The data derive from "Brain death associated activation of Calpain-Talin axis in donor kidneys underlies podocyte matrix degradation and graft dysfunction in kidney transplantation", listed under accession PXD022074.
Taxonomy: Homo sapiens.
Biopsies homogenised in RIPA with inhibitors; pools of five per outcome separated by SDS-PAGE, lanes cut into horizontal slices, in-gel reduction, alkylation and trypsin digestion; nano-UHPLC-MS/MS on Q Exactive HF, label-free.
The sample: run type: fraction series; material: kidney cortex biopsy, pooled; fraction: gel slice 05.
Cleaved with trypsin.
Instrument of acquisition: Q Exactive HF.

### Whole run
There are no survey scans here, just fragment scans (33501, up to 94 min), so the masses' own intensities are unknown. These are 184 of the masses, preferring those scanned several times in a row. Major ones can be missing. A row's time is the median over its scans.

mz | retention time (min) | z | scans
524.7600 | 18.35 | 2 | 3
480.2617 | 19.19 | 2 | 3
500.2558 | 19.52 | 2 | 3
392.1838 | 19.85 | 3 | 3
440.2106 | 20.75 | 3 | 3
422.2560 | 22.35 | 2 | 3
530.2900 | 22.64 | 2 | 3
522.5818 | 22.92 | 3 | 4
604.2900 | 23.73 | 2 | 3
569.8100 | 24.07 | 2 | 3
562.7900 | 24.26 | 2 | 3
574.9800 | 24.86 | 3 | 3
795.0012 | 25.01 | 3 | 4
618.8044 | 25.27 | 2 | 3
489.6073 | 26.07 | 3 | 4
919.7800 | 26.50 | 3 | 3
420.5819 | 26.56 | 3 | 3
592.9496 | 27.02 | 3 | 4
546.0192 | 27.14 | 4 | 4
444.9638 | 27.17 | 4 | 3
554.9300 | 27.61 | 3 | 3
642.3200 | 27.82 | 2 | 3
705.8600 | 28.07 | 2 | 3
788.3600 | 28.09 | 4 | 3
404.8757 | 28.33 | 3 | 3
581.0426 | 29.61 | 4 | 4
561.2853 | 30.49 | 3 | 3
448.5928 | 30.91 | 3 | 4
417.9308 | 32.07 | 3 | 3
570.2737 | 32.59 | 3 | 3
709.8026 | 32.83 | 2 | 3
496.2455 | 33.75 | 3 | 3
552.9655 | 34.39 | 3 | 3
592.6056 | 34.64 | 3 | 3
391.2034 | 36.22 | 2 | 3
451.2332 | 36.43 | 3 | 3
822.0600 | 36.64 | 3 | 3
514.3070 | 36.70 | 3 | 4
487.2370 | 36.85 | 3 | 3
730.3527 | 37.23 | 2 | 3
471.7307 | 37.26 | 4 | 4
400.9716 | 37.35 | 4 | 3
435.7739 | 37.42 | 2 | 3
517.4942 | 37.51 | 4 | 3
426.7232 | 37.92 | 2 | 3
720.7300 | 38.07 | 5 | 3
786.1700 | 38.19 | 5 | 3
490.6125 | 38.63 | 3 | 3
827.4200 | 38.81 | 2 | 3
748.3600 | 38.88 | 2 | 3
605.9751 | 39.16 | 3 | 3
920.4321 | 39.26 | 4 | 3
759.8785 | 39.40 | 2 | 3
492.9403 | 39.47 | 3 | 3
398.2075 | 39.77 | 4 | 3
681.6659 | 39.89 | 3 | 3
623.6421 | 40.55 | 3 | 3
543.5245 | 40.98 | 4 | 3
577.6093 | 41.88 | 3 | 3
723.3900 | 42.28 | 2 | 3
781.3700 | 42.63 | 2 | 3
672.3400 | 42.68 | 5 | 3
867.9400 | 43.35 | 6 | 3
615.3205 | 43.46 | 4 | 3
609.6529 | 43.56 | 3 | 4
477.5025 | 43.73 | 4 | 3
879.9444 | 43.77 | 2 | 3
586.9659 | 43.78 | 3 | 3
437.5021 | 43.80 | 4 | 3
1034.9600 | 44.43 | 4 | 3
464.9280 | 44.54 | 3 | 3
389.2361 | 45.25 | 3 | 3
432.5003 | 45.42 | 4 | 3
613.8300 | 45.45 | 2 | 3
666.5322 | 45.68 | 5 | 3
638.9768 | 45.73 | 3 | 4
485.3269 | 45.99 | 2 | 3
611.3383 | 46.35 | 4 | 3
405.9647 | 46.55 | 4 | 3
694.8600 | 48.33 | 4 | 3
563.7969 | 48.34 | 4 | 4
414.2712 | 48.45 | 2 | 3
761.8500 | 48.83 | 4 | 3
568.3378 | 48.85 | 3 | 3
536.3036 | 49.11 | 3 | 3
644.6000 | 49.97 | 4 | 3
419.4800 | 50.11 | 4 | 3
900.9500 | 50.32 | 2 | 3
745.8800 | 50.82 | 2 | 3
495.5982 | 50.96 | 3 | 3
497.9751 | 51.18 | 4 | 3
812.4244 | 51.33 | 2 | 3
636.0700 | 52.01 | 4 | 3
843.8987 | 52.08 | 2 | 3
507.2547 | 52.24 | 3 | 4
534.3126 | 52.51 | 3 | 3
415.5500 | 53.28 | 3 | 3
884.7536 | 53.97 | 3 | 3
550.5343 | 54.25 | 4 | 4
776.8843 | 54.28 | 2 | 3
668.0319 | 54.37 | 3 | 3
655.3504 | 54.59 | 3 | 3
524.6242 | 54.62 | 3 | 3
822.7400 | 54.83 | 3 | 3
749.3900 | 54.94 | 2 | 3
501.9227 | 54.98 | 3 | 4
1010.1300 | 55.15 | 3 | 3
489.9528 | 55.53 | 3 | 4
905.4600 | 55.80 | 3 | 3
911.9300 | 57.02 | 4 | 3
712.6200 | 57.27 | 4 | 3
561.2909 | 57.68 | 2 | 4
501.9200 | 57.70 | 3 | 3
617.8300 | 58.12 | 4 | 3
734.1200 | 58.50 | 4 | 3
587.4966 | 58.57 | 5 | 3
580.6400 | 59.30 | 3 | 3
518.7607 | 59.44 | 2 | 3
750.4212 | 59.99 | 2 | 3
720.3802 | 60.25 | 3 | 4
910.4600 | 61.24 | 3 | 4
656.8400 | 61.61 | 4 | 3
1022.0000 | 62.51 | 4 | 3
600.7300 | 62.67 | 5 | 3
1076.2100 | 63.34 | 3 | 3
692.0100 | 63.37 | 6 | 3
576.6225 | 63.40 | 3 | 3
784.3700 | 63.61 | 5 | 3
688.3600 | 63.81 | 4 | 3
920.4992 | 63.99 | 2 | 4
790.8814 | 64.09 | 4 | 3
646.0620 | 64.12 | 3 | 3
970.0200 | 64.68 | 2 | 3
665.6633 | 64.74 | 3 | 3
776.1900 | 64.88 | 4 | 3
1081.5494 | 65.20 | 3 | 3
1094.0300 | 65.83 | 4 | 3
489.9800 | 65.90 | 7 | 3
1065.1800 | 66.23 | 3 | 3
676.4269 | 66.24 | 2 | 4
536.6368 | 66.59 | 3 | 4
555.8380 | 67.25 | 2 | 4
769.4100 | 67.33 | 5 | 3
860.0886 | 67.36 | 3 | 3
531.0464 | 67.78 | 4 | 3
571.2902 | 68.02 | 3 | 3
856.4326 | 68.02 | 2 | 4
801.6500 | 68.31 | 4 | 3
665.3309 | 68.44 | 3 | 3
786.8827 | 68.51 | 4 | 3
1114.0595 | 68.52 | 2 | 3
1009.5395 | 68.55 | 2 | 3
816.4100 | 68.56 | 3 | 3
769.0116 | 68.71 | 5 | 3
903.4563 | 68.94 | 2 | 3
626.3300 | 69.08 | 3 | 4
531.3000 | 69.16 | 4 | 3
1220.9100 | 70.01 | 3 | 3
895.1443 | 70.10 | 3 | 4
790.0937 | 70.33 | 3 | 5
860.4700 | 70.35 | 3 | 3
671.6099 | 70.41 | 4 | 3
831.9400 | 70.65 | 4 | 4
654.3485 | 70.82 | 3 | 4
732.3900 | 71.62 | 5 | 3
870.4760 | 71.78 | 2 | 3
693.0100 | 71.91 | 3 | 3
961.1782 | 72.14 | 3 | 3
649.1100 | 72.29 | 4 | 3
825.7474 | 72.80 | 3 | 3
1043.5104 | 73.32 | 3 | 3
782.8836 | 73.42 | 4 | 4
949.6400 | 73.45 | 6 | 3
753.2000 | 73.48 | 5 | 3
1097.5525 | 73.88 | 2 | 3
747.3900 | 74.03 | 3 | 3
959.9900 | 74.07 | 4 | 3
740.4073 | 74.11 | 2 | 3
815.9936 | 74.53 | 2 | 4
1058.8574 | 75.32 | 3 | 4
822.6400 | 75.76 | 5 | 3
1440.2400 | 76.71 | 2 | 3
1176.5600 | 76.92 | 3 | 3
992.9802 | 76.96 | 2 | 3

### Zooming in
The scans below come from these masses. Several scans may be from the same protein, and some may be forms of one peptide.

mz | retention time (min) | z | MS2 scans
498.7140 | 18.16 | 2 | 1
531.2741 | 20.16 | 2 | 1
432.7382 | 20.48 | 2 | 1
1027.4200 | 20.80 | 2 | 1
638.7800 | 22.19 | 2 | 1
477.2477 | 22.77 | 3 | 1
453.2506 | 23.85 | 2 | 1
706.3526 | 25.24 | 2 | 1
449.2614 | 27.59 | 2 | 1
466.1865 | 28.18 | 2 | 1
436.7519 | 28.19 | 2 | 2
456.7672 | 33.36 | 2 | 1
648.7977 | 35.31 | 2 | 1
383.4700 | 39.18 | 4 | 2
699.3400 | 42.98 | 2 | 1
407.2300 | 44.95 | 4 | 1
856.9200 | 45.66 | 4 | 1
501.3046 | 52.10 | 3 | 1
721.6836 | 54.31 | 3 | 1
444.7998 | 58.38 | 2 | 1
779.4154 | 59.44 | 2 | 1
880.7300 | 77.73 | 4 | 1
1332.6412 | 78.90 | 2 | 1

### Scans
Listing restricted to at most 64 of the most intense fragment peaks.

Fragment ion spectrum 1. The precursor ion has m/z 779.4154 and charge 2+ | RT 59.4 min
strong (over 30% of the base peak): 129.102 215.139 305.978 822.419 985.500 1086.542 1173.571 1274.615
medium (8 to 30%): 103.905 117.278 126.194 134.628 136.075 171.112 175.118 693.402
Peak assignments:
y1 +R: 175.118
y5: 693.402
y6 +E: 822.419
y7 +Y: 985.500
y8 +T: 1086.542
y9 +S: 1173.571
y10 +T: 1274.615
b2 +LG: 171.112
IT internal: 215.139
immonium Y: 136.075
Match: LGITSTYEYLELR (confidence 99%)
Protein: Sodium-coupled monocarboxylate transporter 1 (SLC5A8, Q8N695)

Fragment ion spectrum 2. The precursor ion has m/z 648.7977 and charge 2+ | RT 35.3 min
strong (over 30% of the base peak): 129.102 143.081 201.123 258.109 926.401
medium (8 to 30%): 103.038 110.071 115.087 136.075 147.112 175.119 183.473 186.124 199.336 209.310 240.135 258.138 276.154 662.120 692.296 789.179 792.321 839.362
Peak assignments:
y1 +K: 147.112
y2 +E: 276.154
y5 +C[+57.0215]QQ: 692.296
y6 +F: 839.362
y7 +S: 926.401
b2 +AA: 143.081
b3 +D: 258.109
y1-H2O: 129.102
a2: 115.087
LS internal: 201.123
Match: AADLSFC[+57.0215]QQEK (confidence 99%)
Protein: Thrombospondin type-1 domain-containing protein 7A (THSD7A, Q9UPZ6)

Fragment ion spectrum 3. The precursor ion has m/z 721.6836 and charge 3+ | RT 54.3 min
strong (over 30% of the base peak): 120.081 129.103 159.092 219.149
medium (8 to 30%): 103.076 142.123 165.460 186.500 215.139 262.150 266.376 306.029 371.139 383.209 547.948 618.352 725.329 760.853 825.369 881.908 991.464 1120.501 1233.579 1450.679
Peak assignments:
y2 +SR: 262.150
y5 +EKV: 618.352
y8 +DEE: 991.464
y9 +E: 1120.501
y10 +I: 1233.579
y12 2+ +SE: 725.329
y13 2+ +A: 760.853
y14 2+ +E: 825.369
y15 2+ +L: 881.908
b2 +LT: 215.139
b3-H2O: 383.209
immonium W: 159.092
Match: LTWLEASEIEDEEEKVSR (confidence 99%)
Protein: Arf-GAP with Rho-GAP domain, ANK repeat and PH domain-containing protein 1 (ARAP1, Q96P48)

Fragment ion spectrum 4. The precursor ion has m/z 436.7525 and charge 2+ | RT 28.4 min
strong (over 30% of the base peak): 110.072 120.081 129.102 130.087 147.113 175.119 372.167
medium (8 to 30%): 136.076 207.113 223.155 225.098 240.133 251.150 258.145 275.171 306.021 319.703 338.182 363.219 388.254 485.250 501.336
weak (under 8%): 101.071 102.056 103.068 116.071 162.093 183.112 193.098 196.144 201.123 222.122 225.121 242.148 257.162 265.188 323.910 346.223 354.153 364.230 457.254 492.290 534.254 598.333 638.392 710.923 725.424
Peak assignments:
y1 +K: 147.113
y2 +Q: 275.171
y3 +L: 388.254
y4 +I: 501.336
y5 +H: 638.392
y5 2+: 319.703
y6 +S: 725.424
y6 2+: 363.219
b3 +FSH: 372.167
b4 +I: 485.250
b5 +L: 598.333
y1-H2O: 129.102
y1-NH3: 130.087
y2-H2O: 257.162
y2-NH3: 258.145
b3-H2O: 354.153
a2: 207.113
a4: 457.254
HI-CO internal: 223.155
SH internal: 225.098
LQ internal: 242.148
HI internal: 251.150
SHI internal: 338.182
HILQ internal: 492.290
immonium Q: 101.071
immonium H: 110.072
immonium F: 120.081
Match: FSHILQK (confidence 99%)
Protein: Brefeldin A-inhibited guanine nucleotide-exchange protein 1 (ARFGEF1, Q9Y6D6)

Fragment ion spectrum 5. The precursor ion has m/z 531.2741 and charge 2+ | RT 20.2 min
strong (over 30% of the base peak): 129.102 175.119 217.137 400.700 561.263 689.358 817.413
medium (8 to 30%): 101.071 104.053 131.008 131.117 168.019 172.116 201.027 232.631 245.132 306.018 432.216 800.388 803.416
Peak assignments:
y1 +R: 175.119
y3 +QE: 432.216
y4 +E: 561.263
y5 +K: 689.358
y6 +Q: 817.413
b2 +ML: 245.132
y6-NH3: 800.388
y6-NH3 2+: 400.700
a2: 217.137
immonium Q: 101.071
immonium M: 104.053
Match: MLQKEQER (confidence 99%)
Protein: Rho guanine nucleotide exchange factor 12 (ARHGEF12, Q9NZN5)

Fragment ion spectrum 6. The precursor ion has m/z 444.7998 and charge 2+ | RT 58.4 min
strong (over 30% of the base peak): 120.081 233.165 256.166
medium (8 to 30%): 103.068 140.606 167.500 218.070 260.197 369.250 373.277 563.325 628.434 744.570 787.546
Peak assignments:
y2 +IK: 260.197
y3 +L: 373.277
y6 +AAL: 628.434
a2: 233.165
AAL internal: 256.166
AALL internal: 369.250
immonium F: 120.081
Match: LFAALLIK (confidence 55%)
Protein: Brefeldin A-inhibited guanine nucleotide-exchange protein 1 (ARFGEF1, Q9Y6D6), if the peptide is right

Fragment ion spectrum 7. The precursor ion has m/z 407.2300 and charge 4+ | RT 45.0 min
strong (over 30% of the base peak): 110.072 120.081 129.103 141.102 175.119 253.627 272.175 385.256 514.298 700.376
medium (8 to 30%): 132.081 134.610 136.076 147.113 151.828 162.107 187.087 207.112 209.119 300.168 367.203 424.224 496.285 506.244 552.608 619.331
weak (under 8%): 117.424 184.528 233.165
Peak assignments:
y1 +R: 175.119
y2 +P: 272.175
y9 2+: 514.298
b2 +WL: 300.168
a3: 385.256
immonium F: 120.081
Match: WLLWPMLFPVAPR (confidence 55%); WAGVSLDQSALLPLR (confidence 5%)
Protein: Helicase MOV-10 (MOV10, Q9HCE1), if the peptide is right

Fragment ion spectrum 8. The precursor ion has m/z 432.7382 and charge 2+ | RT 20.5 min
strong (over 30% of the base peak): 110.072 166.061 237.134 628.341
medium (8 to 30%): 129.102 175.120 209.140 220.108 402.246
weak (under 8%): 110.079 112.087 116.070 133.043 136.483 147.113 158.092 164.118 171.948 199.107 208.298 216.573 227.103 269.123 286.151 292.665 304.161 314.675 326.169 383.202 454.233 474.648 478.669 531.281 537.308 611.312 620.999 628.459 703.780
Peak assignments:
y1 +R: 175.120
y3 +VQ: 402.246
y4 +E: 531.281
y5 +P: 628.341
y5 2+: 314.675
y6 2+ +H: 383.202
b2 +VH: 237.134
y1-NH3: 158.092
y2-NH3: 286.151
y5-NH3: 611.312
a2: 209.140
PE-CO internal: 199.107
PE internal: 227.103
PEV internal: 326.169
PEVQ internal: 454.233
immonium H: 110.072
immonium R-NH3: 112.087
Match: VHPEVQR (confidence 98%)
Protein: Rho guanine nucleotide exchange factor 12 (ARHGEF12, Q9NZN5)

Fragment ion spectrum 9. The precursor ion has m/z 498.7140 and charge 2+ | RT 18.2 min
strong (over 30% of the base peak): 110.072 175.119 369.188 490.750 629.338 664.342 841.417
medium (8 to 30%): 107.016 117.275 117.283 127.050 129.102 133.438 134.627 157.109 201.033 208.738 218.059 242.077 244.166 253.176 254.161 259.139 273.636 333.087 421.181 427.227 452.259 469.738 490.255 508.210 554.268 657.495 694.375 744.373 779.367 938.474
Peak assignments:
y2 +PK: 244.166
y4 +AH: 452.259
y6 +PD: 664.342
y7 +D: 779.367
b2 +GC[+57.0215]: 218.059
b3 +D: 333.087
y1-H2O: 129.102
immonium H: 110.072
Match: GC[+57.0215]DPDAHPK (confidence 99%)
Protein: WASH complex subunit 2C (WASHC2C, Q9Y4E1)

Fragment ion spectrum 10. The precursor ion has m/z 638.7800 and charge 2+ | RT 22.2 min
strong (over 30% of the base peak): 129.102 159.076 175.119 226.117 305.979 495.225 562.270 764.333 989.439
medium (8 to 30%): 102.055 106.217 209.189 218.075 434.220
Peak assignments:
y1 +R: 175.119
y3 +QM: 434.220
y4 +Q: 562.270
y6 +SD: 764.333
y8 +PQ: 989.439
y8 2+: 495.225
b2 +TG: 159.076
PQ internal: 226.117
immonium E: 102.055
Match: TGEPQSDQQMR (confidence 90%)
Protein: Multidrug and toxin extrusion protein 1 (SLC47A1, Q96FL8)

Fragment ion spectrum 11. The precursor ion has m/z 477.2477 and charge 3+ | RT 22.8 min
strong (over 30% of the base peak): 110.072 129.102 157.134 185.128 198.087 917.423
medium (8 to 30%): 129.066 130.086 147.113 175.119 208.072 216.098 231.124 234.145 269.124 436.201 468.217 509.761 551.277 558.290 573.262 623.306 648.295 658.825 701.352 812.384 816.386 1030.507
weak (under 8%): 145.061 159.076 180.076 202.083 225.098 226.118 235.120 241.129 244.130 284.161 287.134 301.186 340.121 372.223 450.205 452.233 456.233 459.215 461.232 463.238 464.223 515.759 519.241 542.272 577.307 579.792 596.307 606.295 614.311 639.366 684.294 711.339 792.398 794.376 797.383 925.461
Peak assignments:
y2 +KS: 234.145
y4 +SD: 436.201
y5 +H: 573.262
y5 2+: 287.134
y6 +K: 701.352
y7 +D: 816.386
y8 +T: 917.423
y8 2+: 459.215
y9 +L: 1030.507
y9 2+: 515.759
y10 2+ +A: 551.277
y12 2+ +GS: 623.306
y13 2+ +A: 658.825
b2 +LA: 185.128
y10-H2O 2+: 542.272
y12-H2O 2+: 614.311
a2: 157.134
AG internal: 129.066
GS internal: 145.061
SA internal: 159.076
AGS-H2O internal: 198.087
AGS internal: 216.098
HS internal: 225.098
DK internal: 244.130
HSD internal: 340.121
DKHS internal: 468.217
immonium H: 110.072
Match: LAGSALTDKHSDKS (confidence 99%)
Protein: Rho guanine nucleotide exchange factor 12 (ARHGEF12, Q9NZN5)

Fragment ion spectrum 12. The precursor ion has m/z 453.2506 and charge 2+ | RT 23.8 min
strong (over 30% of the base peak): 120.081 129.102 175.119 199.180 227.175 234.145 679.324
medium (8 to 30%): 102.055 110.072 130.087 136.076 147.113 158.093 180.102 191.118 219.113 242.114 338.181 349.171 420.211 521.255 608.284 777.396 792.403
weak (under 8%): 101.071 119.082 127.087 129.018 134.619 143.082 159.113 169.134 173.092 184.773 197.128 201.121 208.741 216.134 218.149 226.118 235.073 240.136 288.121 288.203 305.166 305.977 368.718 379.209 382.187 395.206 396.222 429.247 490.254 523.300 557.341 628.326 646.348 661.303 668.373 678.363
Peak assignments:
y1 +K: 147.113
y2 +S: 234.145
y3 +D: 349.171
y4 +A: 420.211
y5 +T: 521.255
y6 +S: 608.284
y7 +A: 679.324
y8 +L: 792.403
b2 +IL: 227.175
y1-H2O: 129.102
y1-NH3: 130.087
y2-H2O: 216.134
a2: 199.180
TA internal: 173.092
TAD internal: 288.121
Match: ILASTADSK (confidence 99%)
Protein: Rho guanine nucleotide exchange factor 12 (ARHGEF12, Q9NZN5)

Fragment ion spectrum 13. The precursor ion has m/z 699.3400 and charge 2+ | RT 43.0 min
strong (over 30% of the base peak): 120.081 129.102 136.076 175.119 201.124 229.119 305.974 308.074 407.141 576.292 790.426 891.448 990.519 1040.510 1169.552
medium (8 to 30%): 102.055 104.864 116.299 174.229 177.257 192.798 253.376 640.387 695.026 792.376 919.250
Peak assignments:
y1 +R: 175.119
y4 +LC[+57.0215]Q: 576.292
y6 +TI: 790.426
y8 +SY: 1040.510
y9 +E: 1169.552
b2 +VE: 229.119
a2: 201.124
immonium E: 102.055
immonium Y: 136.076
Match: VEESYTILC[+57.0215]QR (confidence 99%)
Protein: Rho guanine nucleotide exchange factor 12 (ARHGEF12, Q9NZN5)

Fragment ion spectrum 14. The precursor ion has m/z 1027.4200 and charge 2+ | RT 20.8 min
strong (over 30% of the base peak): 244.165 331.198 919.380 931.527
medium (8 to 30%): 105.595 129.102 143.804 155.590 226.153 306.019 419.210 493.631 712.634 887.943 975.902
Peak assignments:
y2 +PK: 244.165
y3 +S: 331.198
y18 2+: 919.380
y1-H2O: 129.102
y2-H2O: 226.153
Match: TDC[+57.0215]SSGDASRPSSDNADSPK (confidence 60%)
Protein: Rho guanine nucleotide exchange factor 12 (ARHGEF12, Q9NZN5), if the peptide is right

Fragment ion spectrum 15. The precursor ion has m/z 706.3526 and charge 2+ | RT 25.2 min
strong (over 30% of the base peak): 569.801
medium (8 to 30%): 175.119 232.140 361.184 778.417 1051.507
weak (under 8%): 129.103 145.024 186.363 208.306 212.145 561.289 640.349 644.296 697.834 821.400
Peak assignments:
y1 +R: 175.119
y2 +G: 232.140
y3 +E: 361.184
y6 +PAD: 644.296
y10 2+: 569.801
b6: 640.349
b10: 1051.507
y10-NH3 2+: 561.289
precursor-NH3 2+: 697.834
Match: SADPIRQPADEGR (confidence 99%)
Protein: Thrombospondin type-1 domain-containing protein 7A (THSD7A, Q9UPZ6)

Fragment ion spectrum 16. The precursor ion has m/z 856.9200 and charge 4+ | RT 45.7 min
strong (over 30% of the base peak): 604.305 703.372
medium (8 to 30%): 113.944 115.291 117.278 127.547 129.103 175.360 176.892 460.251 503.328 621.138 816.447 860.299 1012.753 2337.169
Peak assignments:
y4: 460.251
y6 +GS: 604.305
y7 +V: 703.372
y8 +L: 816.447
Match: ERIYLEENPEKSETIQDTDTQSLVGSPSTR picked at isotope +2 (confidence 40%); ERIYLEEN[+0.9840]PEKSETIQDTDTQSLVGSPSTR picked at isotope +1 (confidence 10%)
Protein: Rho guanine nucleotide exchange factor 12 (ARHGEF12, Q9NZN5), if the peptide is right

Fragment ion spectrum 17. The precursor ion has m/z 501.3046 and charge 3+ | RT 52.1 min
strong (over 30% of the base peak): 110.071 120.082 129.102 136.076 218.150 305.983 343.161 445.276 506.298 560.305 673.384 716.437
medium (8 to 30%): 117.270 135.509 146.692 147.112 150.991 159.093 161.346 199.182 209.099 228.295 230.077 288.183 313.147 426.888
Peak assignments:
y1 +K: 147.112
y2 +A: 218.150
y4 +NI: 445.276
y5 +D: 560.305
y6 +L: 673.384
b4: 506.298
b6 +PL: 716.437
y1-H2O: 129.102
DN internal: 230.077
LDN internal: 343.161
immonium Y: 136.076
Match: LTKYPLLLDNIAK (confidence 99%)
Protein: Rho guanine nucleotide exchange factor 12 (ARHGEF12, Q9NZN5)

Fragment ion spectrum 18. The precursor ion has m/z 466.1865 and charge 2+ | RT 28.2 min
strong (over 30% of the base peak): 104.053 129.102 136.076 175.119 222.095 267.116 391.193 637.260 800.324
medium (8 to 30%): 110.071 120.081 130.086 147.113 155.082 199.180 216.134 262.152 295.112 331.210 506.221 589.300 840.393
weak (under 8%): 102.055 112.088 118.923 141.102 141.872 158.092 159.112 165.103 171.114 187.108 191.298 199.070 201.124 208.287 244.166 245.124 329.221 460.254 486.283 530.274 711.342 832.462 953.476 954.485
Peak assignments:
y1 +R: 175.119
y2 +S: 262.152
y3 +E: 391.193
y4 +D: 506.221
y5 +M: 637.260
y6 +Y: 800.324
b2 +MY: 295.112
y1-NH3: 158.092
y2-NH3: 245.124
a2: 267.116
immonium E: 102.055
immonium M: 104.053
immonium R-NH3: 112.088
immonium Y: 136.076
Match: MYMDESR (confidence 99%)
Protein: Brefeldin A-inhibited guanine nucleotide-exchange protein 1 (ARFGEF1, Q9Y6D6)
Probable second peptide in the scan: IISKIENHEGVR (3+, m/z 465.60): y3 331.210, y4 460.254, y7 840.393, y8 953.476

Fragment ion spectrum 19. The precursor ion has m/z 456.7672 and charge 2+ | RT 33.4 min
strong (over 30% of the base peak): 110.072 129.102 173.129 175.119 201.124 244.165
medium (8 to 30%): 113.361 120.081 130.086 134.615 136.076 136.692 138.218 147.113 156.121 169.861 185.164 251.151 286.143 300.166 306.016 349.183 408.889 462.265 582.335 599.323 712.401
Peak assignments:
y1 +R: 175.119
y3 +SS: 349.183
y4 +L: 462.265
y5 +H: 599.323
y5 2+: 300.166
y6 +L: 712.401
b2 +SL: 201.124
a2: 173.129
LH internal: 251.151
immonium H: 110.072
Match: SLLHLSSR (confidence 99%)
Protein: Cullin-7 (CUL7, Q14999)

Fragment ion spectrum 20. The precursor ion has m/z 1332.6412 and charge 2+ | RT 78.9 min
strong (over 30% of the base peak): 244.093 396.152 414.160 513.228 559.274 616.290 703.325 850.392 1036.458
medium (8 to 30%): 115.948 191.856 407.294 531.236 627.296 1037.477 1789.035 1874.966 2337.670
Peak assignments:
y5: 559.274
y6 +G: 616.290
y7 +S: 703.325
y8 +F: 850.392
y9 +W: 1036.458
b2 +NE: 244.093
b5 +TSV: 531.236
b4-H2O: 414.160
b5-H2O: 513.228
b6-NH3: 627.296
Match: NETSVIDQIGEDLLTWFSGPGEEK (confidence 90%)
Protein: Rho guanine nucleotide exchange factor 12 (ARHGEF12, Q9NZN5)

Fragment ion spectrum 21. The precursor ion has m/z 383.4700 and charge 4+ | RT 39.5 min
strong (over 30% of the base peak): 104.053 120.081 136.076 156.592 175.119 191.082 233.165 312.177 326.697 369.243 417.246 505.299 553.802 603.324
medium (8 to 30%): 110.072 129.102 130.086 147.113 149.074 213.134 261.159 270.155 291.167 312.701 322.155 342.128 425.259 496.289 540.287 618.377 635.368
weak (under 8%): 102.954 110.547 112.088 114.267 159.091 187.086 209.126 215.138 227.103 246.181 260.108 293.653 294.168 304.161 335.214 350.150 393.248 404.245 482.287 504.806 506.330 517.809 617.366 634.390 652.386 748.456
Peak assignments:
y1 +R: 175.119
y2 +H: 312.177
y2 2+: 156.592
y3 +L: 425.259
y3 2+: 213.134
y4 +D: 540.287
b4 2+: 270.155
b5 +L: 652.386
b5 2+: 326.697
b8 2+ +IPE: 496.289
b9 2+ +D: 553.802
y2-H2O: 294.168
b5-NH3: 635.368
PED internal: 342.128
immonium H: 110.072
immonium R-NH3: 112.088
Match: RRPELIPEDLHR (confidence 99%)
Protein: Rho guanine nucleotide exchange factor 12 (ARHGEF12, Q9NZN5)

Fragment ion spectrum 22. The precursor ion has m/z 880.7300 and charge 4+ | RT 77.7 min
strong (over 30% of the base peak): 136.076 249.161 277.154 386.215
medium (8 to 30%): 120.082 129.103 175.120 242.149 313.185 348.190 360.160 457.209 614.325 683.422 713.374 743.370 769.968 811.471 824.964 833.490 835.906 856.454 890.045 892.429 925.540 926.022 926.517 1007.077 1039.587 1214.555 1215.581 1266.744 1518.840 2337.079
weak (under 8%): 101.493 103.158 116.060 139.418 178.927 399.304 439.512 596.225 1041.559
Peak assignments:
y1 +R: 175.120
y6: 683.422
y7 +Q: 811.471
y8 +D: 926.517
y9 +L: 1039.587
y11 +VK: 1266.744
y15 2+: 833.490
y16 2+ +L: 890.045
y17 2+ +A: 925.540
y18 2+ +Y: 1007.077
b2 +YL: 277.154
y15-NH3 2+: 824.964
a2: 249.161
LQ internal: 242.149
LQA internal: 313.185
ALY internal: 348.190
immonium Y: 136.076
Match: YLDSDTEKELQALYALQASIVKLDQPANLLR picked at isotope +1 (confidence 85%)
Protein: Eukaryotic translation initiation factor 4 gamma 3 (EIF4G3, O43432)

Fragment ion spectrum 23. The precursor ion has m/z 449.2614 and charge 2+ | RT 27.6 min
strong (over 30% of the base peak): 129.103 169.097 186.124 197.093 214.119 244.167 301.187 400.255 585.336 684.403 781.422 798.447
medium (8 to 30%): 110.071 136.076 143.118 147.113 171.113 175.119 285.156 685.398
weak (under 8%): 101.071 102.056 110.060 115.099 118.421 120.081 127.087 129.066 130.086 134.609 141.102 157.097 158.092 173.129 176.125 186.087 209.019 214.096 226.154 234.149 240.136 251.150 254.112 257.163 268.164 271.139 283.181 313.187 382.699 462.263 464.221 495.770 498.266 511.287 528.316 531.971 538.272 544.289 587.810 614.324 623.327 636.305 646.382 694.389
Peak assignments:
y1 +K: 147.113
y2 +P: 244.167
y3 +G: 301.187
y4 +V: 400.255
y5 +Q: 528.316
y6 +G: 585.336
y7 +V: 684.403
y8 +N: 798.447
b2 +VN: 214.119
b3 +V: 313.187
b5 +GQ: 498.266
y1-H2O: 129.103
y1-NH3: 130.086
y2-H2O: 226.154
y5-NH3: 511.287
y8-NH3: 781.422
b2-NH3: 197.093
a2: 186.124
VG internal: 157.097
GQ-CO internal: 158.092
GQ internal: 186.087
NVG internal: 271.139
VGQ internal: 285.156
immonium Q: 101.071
Match: VNVGQVGPK (confidence 99%)
Protein: Thrombospondin type-1 domain-containing protein 7A (THSD7A, Q9UPZ6)

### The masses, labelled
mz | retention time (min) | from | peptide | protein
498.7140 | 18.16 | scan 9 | GC[+57.0215]DPDAHPK | WASHC2C
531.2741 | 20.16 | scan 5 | MLQKEQER | ARHGEF12
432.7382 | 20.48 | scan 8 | VHPEVQR | ARHGEF12
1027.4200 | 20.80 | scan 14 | TDC[+57.0215]SSGDASRPSSDNADSPK (uncertain) | ARHGEF12, if the peptide is right
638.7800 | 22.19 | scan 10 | TGEPQSDQQMR | SLC47A1
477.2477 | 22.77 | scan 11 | LAGSALTDKHSDKS | ARHGEF12
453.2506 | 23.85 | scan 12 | ILASTADSK | ARHGEF12
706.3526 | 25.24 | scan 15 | SADPIRQPADEGR | THSD7A
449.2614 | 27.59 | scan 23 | VNVGQVGPK | THSD7A
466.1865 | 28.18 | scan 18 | MYMDESR | ARFGEF1
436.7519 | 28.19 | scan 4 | FSHILQK | ARFGEF1
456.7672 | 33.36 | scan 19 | SLLHLSSR | CUL7
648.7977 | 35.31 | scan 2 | AADLSFC[+57.0215]QQEK | THSD7A
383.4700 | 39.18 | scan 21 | RRPELIPEDLHR | ARHGEF12
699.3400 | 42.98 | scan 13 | VEESYTILC[+57.0215]QR | ARHGEF12
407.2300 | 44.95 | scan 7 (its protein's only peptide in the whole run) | WLLWPMLFPVAPR (uncertain) | MOV10, if the peptide is right (rests on one peptide)
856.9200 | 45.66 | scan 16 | ERIYLEENPEKSETIQDTDTQSLVGSPSTR picked at isotope +2 (only a guess) | ARHGEF12, if the peptide is right
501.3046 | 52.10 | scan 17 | LTKYPLLLDNIAK | ARHGEF12
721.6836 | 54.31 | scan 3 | LTWLEASEIEDEEEKVSR | ARAP1
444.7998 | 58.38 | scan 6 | LFAALLIK (uncertain) | ARFGEF1, if the peptide is right
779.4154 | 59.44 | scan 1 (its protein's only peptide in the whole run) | LGITSTYEYLELR | SLC5A8 (rests on one peptide)
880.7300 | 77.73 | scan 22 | YLDSDTEKELQALYALQASIVKLDQPANLLR picked at isotope +1 | EIF4G3
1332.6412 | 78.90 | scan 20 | NETSVIDQIGEDLLTWFSGPGEEK | ARHGEF12

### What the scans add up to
- Scans 2, 15 and 23: 3 peptides of Thrombospondin type-1 domain-containing protein 7A (THSD7A, Q9UPZ6). These scans cover residues 337-347, 742-750 and 1190-1202 of its 1657 residues.
- Scans 4 and 18: 2 peptides of Brefeldin A-inhibited guanine nucleotide-exchange protein 1 (ARFGEF1, Q9Y6D6). These scans cover residues 415-421 and 1737-1743 of its 1849 residues. Scan 6 may belong here too.
- Scans 5, 8, 11, 12, 13, 17, 20 and 21: 8 peptides of Rho guanine nucleotide exchange factor 12 (ARHGEF12, Q9NZN5). These scans cover residues 212-219, 451-462, 472-478, 856-879, 937-949, 1065-1073 and 1520-1544 of its 1544 residues. Scans 14 and 16 may belong here too.